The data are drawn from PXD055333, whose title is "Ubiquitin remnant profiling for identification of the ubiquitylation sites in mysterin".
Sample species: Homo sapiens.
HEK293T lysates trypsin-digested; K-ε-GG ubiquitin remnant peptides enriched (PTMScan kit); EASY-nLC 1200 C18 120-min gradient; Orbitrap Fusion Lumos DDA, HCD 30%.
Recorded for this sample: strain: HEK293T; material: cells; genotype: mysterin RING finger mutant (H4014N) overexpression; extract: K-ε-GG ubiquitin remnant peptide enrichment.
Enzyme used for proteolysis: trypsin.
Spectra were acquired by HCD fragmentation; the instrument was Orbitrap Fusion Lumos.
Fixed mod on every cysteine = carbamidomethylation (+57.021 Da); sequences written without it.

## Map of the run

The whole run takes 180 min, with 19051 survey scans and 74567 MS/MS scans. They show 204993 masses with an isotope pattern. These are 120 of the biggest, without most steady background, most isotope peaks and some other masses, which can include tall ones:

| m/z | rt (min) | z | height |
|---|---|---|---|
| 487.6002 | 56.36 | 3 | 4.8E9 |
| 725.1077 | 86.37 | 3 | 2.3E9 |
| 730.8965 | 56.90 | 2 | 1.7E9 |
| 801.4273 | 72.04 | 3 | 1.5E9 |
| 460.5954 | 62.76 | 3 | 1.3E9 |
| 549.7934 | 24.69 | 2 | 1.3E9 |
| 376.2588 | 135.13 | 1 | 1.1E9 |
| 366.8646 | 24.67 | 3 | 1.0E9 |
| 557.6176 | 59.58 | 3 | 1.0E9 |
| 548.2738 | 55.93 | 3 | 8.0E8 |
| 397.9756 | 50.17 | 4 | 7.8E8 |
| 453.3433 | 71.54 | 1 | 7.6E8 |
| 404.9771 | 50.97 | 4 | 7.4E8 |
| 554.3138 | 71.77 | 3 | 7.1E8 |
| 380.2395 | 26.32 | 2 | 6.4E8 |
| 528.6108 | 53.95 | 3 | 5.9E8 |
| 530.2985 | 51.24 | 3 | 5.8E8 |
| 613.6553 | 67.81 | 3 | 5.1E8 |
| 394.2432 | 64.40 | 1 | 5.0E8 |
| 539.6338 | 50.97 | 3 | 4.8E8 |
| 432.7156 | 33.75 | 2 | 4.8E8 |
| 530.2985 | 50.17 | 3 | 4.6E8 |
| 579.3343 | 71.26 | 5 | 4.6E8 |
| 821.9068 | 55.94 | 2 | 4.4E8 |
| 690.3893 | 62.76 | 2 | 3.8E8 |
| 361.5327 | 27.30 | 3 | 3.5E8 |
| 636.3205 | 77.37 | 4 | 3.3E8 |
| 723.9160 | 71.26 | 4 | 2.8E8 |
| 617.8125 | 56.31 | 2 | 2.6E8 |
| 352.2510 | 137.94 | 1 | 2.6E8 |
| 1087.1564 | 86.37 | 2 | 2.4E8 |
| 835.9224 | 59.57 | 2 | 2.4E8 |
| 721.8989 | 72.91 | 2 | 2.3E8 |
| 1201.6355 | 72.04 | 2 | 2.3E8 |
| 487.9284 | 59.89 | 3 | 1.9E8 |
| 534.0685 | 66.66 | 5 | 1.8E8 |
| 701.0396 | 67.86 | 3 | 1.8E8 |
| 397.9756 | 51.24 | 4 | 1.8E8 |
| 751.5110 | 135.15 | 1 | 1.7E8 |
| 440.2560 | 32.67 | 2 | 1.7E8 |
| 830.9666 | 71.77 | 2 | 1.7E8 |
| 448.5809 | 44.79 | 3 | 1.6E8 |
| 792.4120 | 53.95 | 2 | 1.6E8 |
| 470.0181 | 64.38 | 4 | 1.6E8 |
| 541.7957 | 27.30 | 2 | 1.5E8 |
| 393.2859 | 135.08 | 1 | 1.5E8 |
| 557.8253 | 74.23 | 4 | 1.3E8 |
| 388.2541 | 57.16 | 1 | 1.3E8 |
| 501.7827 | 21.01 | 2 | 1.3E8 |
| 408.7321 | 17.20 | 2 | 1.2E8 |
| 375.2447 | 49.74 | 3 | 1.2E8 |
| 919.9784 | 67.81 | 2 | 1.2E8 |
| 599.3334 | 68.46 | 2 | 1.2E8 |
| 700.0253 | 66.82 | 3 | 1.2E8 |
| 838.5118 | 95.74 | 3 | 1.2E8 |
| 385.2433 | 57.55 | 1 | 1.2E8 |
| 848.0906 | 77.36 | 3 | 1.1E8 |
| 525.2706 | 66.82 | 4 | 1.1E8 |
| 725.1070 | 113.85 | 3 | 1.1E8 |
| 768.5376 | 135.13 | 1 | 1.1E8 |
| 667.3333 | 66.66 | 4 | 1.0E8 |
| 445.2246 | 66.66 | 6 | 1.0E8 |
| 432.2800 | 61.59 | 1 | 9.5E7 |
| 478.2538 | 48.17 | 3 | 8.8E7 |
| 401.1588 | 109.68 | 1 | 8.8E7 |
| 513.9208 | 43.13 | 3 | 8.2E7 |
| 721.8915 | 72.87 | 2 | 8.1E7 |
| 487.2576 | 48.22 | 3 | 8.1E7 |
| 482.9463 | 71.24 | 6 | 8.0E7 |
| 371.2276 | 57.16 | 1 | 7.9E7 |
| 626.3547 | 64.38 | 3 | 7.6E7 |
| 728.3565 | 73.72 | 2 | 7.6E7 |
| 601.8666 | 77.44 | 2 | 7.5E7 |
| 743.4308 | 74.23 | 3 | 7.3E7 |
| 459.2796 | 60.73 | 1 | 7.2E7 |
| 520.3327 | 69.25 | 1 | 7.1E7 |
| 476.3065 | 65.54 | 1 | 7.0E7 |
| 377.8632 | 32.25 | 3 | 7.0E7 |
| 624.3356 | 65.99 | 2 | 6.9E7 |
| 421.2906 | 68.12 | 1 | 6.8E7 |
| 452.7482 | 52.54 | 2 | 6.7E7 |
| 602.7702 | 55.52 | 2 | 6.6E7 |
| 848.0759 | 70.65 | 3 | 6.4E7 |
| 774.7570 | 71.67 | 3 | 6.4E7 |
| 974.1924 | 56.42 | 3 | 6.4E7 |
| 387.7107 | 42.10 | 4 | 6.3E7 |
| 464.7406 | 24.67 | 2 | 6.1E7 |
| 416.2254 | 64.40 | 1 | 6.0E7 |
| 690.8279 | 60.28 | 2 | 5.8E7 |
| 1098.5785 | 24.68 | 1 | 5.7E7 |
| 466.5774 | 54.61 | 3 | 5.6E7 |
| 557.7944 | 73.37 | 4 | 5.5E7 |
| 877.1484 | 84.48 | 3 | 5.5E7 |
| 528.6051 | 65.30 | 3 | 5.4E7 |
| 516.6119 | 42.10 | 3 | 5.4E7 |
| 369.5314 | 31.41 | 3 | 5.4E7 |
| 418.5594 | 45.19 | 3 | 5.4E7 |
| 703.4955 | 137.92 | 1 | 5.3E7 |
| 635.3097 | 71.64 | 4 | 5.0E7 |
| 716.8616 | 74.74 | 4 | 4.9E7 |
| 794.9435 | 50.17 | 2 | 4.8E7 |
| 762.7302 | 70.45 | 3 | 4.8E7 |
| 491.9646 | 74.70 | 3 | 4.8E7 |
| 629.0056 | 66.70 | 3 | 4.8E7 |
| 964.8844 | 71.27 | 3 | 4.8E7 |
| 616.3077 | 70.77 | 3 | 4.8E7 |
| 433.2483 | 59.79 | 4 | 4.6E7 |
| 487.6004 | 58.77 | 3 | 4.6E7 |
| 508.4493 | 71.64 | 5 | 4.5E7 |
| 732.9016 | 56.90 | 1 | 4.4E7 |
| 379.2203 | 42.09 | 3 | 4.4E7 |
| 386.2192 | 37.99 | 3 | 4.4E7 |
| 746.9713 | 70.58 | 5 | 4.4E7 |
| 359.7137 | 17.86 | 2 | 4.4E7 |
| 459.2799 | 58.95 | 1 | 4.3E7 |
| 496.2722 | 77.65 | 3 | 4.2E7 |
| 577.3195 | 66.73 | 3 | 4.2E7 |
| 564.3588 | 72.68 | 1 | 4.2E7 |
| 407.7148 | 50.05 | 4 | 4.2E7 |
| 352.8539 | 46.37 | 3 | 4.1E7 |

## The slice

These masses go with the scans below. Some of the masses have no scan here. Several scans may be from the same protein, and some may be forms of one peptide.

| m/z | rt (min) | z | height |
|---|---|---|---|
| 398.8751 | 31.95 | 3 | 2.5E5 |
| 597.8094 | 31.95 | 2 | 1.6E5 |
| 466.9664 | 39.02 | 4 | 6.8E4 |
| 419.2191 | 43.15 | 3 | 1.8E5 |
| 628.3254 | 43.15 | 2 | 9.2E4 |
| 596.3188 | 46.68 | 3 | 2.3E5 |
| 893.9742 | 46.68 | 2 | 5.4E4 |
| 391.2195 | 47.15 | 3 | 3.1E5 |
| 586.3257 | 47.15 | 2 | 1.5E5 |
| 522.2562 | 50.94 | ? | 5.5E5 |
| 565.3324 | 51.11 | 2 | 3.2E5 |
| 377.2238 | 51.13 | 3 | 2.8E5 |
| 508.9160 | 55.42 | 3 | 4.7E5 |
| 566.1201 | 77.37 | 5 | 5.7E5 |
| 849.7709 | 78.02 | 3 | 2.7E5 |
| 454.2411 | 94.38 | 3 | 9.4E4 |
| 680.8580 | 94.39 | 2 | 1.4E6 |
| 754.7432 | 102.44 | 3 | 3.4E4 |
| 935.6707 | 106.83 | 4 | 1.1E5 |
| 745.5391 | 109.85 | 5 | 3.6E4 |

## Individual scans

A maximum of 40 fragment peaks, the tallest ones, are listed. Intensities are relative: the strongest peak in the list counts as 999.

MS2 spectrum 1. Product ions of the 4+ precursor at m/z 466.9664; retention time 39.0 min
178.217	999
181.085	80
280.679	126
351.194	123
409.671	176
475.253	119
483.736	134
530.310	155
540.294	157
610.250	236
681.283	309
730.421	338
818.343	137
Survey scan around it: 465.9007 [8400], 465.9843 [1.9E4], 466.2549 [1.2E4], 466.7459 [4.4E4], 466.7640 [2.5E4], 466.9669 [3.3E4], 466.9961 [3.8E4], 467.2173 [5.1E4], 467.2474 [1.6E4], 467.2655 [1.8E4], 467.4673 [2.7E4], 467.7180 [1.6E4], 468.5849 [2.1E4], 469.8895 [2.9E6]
Marked peaks:
y5: 610.250
y6 +A: 681.283
y7 +H: 818.343
y7++: 409.671
Top candidate: APK[GG]TTAEAYHAGMCSR, probability 0.60

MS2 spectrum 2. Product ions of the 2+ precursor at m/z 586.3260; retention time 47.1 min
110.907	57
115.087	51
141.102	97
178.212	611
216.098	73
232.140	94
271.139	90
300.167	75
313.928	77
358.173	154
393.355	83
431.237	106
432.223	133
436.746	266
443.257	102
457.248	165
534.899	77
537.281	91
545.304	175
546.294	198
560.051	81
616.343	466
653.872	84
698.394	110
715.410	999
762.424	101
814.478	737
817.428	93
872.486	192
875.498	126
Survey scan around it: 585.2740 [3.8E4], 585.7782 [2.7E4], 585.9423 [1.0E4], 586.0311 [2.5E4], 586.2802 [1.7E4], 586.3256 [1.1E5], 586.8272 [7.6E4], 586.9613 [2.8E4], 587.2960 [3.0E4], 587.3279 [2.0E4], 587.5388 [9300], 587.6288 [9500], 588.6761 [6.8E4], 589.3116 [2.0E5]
Marked peaks:
y2 +GR: 232.140
y4 +AE: 432.223
y5 +L: 545.304
y6 +A: 616.343
y7 +V: 715.410
y8 +V: 814.478
b2 +DK[GG]: 358.173
Top candidate: DK[GG]VVALAEGR, probability 0.99

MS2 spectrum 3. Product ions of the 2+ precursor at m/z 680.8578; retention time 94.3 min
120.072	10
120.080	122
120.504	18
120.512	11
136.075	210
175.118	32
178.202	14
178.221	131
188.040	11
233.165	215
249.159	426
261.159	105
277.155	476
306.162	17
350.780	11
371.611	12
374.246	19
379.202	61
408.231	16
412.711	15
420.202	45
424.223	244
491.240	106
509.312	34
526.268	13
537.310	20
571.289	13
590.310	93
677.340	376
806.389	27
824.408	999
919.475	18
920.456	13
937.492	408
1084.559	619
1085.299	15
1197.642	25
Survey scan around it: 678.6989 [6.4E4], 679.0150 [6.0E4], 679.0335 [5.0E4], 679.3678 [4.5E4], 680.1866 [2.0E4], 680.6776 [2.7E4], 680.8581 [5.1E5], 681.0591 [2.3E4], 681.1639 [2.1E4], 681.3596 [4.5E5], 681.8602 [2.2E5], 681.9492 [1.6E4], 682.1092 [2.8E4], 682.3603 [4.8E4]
Marked peaks:
y1 +R: 175.118
y2 +M: 306.162
y3 +N: 420.202
y4 +A: 491.240
y5 +V: 590.310
y6 +S: 677.340
y7 +F: 824.408
y7++: 412.711
y8 +I: 937.492
y9 +F: 1084.559
y10 +L: 1197.642
b2 +YL: 277.155
b3 +F: 424.223
b4 +I: 537.310
y8-H2O: 919.475
a2: 249.159
a4: 509.312
internal-LF-CO: 233.165
internal-LF: 261.159
internal-LFI: 374.246
internal-FIF: 408.231
immonium F: 120.080
immonium Y: 136.075
Top candidate: YLFIFSVANMR, probability 0.99

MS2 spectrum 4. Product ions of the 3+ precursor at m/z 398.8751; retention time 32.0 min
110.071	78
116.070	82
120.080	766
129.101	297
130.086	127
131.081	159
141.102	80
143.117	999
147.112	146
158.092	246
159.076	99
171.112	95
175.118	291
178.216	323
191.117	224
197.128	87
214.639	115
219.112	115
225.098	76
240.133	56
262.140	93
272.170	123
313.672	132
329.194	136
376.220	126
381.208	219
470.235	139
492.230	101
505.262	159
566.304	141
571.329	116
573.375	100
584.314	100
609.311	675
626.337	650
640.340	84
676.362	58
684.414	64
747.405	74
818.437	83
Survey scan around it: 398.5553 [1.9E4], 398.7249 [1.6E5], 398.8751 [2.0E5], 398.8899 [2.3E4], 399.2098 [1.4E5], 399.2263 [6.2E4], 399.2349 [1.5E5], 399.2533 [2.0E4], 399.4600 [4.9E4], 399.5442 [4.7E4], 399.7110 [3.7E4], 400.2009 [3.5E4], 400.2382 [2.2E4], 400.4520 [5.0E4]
Marked peaks:
y1 +K: 147.112
y4 +GAT: 376.220
y5 +E: 505.262
y6 +K[GG]: 747.405
y7 +A: 818.437
b2 +FA: 219.112
y1-H2O: 129.101
y1-NH3: 130.086
y2-NH3++: 116.070
a2: 191.117
immonium F: 120.080
Top candidate: FASAAK[GG]EGATK, probability 0.99

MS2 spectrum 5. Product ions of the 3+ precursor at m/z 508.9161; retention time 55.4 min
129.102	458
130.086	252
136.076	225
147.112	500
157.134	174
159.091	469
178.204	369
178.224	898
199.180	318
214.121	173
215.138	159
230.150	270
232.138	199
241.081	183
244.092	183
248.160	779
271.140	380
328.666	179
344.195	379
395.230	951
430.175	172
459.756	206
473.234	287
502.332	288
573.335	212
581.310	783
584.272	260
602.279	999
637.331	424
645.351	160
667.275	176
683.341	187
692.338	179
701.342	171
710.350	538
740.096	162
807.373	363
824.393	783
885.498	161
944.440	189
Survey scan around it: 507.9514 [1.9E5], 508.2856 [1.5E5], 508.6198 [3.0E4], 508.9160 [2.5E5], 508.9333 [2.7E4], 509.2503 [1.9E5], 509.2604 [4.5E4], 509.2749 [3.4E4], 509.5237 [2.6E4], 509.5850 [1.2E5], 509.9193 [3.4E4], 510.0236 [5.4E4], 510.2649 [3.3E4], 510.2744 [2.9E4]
Marked peaks:
y1 +K: 147.112
y2 +T: 248.160
y3 +F: 395.230
y4 +W: 581.310
y5 +E: 710.350
y6 +N: 824.393
b2 +TK[GG]: 344.195
b3 +E: 473.234
b4 +E: 602.279
b5 +V: 701.342
b7 +NE: 944.440
y1-H2O: 129.102
y1-NH3: 130.086
y2-H2O: 230.150
y5-H2O: 692.338
y6-NH3: 807.373
b4-H2O: 584.272
b5-H2O: 683.341
internal-NE: 244.092
internal-NEW: 430.175
immonium W: 159.091
Top candidate: TK[GG]EEVNEWFTK, probability 0.99

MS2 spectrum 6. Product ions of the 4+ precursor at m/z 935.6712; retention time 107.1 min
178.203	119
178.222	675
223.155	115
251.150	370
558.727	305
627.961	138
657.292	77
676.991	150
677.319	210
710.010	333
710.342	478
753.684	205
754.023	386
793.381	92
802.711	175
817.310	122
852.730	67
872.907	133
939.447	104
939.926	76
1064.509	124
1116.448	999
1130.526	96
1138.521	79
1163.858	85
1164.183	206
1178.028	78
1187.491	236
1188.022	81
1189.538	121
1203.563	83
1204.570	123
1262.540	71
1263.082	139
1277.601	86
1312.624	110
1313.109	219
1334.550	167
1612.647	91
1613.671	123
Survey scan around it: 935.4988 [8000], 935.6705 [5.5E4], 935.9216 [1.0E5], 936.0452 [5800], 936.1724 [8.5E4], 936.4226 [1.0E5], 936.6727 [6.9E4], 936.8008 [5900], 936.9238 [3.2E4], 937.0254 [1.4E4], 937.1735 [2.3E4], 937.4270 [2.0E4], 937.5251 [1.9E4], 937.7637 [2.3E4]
Marked peaks:
y5: 657.292
y6 +C: 817.310
y8 +PW[Oxidation]: 1116.448
y8++: 558.727
y9 +A: 1187.491
y10 +F: 1334.550
y12 +MF: 1612.647
y29+++: 1163.858
b2 +HL: 251.150
b16++: 872.907
b17+++ +H: 627.961
b18+++ +F: 676.991
b19++ +V: 1064.509
b19+++: 710.010
b20+++ +M: 753.684
b21++ +F: 1203.563
b21+++: 802.711
b23++ +FA: 1312.624
a2: 223.155
b19+++ M+1: 710.342
b20+++ M+1: 754.023
y29+++ M+1: 1164.183
Top candidate: HLYTADMFTHGIQSAAHFVMFFAPW[Oxidation]CGHCQR, probability 0.75; else HLYTADMFTHGIQSAAHFVMFFAP[Oxidation]WCGHCQR, probability 0.15
The peaks do not settle the modification site.

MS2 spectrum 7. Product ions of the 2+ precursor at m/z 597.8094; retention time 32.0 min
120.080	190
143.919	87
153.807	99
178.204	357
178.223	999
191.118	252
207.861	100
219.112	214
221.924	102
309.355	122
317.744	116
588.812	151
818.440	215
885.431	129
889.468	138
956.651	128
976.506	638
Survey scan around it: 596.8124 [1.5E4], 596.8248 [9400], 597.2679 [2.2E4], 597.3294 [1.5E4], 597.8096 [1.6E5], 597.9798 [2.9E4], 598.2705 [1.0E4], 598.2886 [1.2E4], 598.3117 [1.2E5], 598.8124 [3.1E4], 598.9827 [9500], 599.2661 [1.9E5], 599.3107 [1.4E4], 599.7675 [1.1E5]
Marked peaks:
y7: 818.440
y8 +A: 889.468
y9 +S: 976.506
b2 +FA: 219.112
a2: 191.118
parent-H2O++: 588.812
immonium F: 120.080
Top candidate: FASAAK[GG]EGATK, probability 0.55; else FASAAKEGATK[GG], probability 0.35
The peaks do not settle the modification site.

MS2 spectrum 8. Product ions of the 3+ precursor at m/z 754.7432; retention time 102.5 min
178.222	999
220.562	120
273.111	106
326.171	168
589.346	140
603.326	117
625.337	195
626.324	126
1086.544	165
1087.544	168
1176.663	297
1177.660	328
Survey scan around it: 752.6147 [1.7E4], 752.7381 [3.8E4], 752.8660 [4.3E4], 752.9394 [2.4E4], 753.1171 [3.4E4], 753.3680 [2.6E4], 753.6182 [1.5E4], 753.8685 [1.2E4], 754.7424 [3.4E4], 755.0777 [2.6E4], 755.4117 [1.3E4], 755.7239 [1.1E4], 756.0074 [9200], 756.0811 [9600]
Marked peaks:
y5: 625.337
y10: 1176.663
b9: 1086.544
internal-PLD: 326.171
b9 M+1: 1087.544
y10 M+1: 1177.660
Top candidate: DVK[GG]WSSVAVPLDLLVSTYR, probability 0.60

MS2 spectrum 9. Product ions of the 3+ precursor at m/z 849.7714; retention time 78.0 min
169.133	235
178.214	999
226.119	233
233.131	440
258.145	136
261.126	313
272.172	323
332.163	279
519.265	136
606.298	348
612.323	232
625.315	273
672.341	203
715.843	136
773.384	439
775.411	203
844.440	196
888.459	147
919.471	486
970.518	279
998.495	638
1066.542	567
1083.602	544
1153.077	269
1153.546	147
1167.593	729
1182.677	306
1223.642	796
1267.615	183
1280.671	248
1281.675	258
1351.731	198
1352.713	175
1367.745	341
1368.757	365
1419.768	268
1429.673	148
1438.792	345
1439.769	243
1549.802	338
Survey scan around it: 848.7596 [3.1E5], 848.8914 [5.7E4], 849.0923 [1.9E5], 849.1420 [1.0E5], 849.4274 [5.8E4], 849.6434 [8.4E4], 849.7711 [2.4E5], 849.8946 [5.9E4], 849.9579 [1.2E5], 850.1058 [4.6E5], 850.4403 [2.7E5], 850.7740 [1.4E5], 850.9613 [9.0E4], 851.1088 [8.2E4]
Marked peaks:
y4: 519.265
y5 +S: 606.298
y7 +AK[GG]: 919.471
y8 +F: 1066.542
y9 +T: 1167.593
y10 +L: 1280.671
y11 +A: 1351.731
y13 +PT: 1549.802
y13++: 775.411
b3 +FPS: 332.163
b7: 672.341
b8 +T: 773.384
b10 +PQ: 998.495
b13 +PTA: 1267.615
y10 M+1: 1281.675
Top candidate: FPSSGPVTPQPTALTFAK[GG]SSWAR, probability 0.99

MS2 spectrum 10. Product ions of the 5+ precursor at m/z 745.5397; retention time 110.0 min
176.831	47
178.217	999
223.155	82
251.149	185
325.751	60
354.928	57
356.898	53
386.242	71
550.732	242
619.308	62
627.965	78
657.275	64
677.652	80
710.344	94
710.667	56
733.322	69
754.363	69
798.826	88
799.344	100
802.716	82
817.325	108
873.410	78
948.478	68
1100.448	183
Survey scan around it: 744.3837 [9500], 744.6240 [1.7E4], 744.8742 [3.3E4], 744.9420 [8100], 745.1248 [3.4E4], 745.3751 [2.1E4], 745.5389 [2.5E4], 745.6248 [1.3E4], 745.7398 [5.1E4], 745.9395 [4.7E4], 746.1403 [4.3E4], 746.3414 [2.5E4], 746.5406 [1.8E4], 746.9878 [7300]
Marked peaks:
y6: 817.325
y8 +PW: 1100.448
y8++: 550.732
y11++ +FFA: 733.322
y12++ +M: 798.826
b2 +HL: 251.149
b17+++: 627.965
b21+++: 802.716
a2: 223.155
Top candidate: HLYTADMFTHGIQSAAHFVMFFAPWCGHCQR, probability 0.60

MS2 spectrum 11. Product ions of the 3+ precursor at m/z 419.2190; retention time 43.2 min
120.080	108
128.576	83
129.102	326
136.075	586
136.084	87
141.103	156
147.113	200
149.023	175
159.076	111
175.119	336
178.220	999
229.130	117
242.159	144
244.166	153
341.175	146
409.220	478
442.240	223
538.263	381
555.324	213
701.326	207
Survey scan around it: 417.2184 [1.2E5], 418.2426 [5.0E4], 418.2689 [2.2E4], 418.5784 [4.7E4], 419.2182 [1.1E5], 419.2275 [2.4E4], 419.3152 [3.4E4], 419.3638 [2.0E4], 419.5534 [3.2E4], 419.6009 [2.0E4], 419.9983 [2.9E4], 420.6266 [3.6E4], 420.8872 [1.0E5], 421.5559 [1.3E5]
Marked peaks:
y1 +R: 175.119
y3 +YA: 409.220
y4 +E: 538.263
y5 +Y: 701.326
b3 +K[GG]QA: 442.240
b4 +L: 555.324
y2-NH3: 229.130
immonium Y: 136.075
Top candidate: K[GG]QALYEYAR, probability 0.99

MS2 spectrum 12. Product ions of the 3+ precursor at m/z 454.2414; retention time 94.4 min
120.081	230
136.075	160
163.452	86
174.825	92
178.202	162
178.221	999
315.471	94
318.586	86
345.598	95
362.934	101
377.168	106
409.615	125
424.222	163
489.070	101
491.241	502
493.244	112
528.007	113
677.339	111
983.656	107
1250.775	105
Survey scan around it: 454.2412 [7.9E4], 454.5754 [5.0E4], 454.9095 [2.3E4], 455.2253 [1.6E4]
Same neutral mass as scan 3, in a different charge state and at about the same time. Shared peaks include scan 3's b3, y4 and y6.
Marked peaks:
y4: 491.241
y6 +SV: 677.339
b3 +YLF: 424.222
immonium F: 120.081
immonium Y: 136.075
Top candidate: YLFIFSVANMR, probability 0.90

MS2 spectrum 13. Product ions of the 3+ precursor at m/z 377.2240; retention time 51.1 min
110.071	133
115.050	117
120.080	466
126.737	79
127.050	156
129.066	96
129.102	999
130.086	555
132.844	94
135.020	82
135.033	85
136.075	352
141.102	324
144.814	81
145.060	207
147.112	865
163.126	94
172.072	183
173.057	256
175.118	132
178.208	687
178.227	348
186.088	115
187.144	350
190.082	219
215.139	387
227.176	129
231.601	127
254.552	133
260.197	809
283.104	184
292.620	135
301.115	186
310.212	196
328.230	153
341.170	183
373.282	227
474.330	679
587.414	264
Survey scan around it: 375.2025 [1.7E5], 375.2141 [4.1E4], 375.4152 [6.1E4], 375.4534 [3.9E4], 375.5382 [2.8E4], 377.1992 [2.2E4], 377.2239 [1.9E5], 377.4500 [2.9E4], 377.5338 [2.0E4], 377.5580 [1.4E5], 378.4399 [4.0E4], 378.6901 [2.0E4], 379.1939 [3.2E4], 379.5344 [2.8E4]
Marked peaks:
y1 +K: 147.112
y2 +L: 260.197
y3 +L: 373.282
y3++: 187.144
y4 +T: 474.330
y5 +L: 587.414
b2 +DG: 173.057
b3 +Q: 301.115
y1-H2O: 129.102
y1-NH3: 130.086
b3-H2O: 283.104
a2: 145.060
internal-GQ: 186.088
internal-LT: 215.139
internal-LL: 227.176
Top candidate: DGQK[GG]LTLLK, probability 0.99

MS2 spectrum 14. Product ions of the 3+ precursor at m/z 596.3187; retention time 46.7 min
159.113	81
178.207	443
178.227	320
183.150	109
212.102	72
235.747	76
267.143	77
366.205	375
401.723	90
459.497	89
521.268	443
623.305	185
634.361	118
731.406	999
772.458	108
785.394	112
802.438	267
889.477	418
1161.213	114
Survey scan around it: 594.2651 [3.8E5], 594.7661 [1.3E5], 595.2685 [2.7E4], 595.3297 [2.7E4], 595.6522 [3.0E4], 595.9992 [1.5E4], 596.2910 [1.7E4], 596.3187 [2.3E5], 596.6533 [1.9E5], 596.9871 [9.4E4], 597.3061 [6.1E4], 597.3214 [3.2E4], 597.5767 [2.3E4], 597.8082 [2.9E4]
Marked peaks:
y5: 521.268
y6 +I: 634.361
y7 +P: 731.406
y7++: 366.205
y8 +A: 802.438
y8++: 401.723
y9 +S: 889.477
b7: 785.394
b3-H2O: 212.102
Top candidate: ASAK[GG]AQNLSAPITSASR, probability 0.90

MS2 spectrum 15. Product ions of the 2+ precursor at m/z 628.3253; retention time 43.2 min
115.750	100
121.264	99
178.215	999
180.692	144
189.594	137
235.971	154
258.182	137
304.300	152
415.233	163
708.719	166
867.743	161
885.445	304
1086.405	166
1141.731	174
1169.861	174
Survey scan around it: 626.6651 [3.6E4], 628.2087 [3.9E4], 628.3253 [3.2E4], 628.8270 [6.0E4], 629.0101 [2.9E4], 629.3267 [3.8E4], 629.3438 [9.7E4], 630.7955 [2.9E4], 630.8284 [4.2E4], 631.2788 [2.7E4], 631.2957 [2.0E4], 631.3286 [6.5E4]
Marked peaks:
y7: 885.445
Top candidate: K[GG]QALYEYAR, probability 0.60

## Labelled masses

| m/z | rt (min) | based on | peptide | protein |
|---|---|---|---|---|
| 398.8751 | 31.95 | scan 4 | FASAAK[GG]EGATK | ARFGAP1 |
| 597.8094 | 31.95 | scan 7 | FASAAK[GG]EGATK (site uncertain) | ARFGAP1 |
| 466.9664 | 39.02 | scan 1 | APK[GG]TTAEAYHAGMCSR (uncertain) | RECQL4, if the peptide is right |
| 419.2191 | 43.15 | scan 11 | K[GG]QALYEYAR | AUP1 |
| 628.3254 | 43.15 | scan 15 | K[GG]QALYEYAR (uncertain) | AUP1, if the peptide is right |
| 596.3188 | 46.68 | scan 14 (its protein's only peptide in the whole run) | ASAK[GG]AQNLSAPITSASR | ATAT1 (rests on one peptide) |
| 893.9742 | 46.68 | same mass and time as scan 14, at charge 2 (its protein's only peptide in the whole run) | ASAK[GG]AQNLSAPITSASR | ATAT1 (rests on one peptide) |
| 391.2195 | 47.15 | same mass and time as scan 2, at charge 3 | DK[GG]VVALAEGR | ARFGAP1 |
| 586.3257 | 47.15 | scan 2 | DK[GG]VVALAEGR | ARFGAP1 |
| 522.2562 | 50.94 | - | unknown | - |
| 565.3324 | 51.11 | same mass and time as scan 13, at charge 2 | DGQK[GG]LTLLK | SLC25A22 |
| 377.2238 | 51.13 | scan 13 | DGQK[GG]LTLLK | SLC25A22 |
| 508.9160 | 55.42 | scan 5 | TK[GG]EEVNEWFTK | MRTO4 |
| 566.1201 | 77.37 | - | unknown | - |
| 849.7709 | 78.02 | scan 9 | FPSSGPVTPQPTALTFAK[GG]SSWAR | AUP1 |
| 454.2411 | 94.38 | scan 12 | YLFIFSVANMR | MRTO4 |
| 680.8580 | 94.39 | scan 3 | YLFIFSVANMR | MRTO4 |
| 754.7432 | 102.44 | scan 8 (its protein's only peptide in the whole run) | DVK[GG]WSSVAVPLDLLVSTYR (uncertain) | GAREM1, if the peptide is right (rests on one peptide) |
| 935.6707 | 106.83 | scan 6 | HLYTADMFTHGIQSAAHFVMFFAPW[Oxidation]CGHCQR (site uncertain) | TXNDC5 |
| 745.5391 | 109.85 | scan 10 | HLYTADMFTHGIQSAAHFVMFFAPWCGHCQR (uncertain) | TXNDC5, if the peptide is right |

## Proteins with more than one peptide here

- Scans 2, 4 and 7: 2 peptides of ADP-ribosylation factor GTPase-activating protein 1 (ARFGAP1, Q8N6T3). These scans cover residues 113-122 and 221-231 of its 406 residues.
- Scans 3, 5 and 12: 2 peptides of mRNA turnover protein 4 homolog (MRTO4, Q9UKD2). These scans cover residues 39-49 and 108-118 of its 239 residues.
- Scans 9 and 11: 2 peptides of Lipid droplet-regulating VLDL assembly factor AUP1 (AUP1, Q9Y679). These scans cover residues 360-382 and 390-398 of its 410 residues. Scan 15 may belong here too.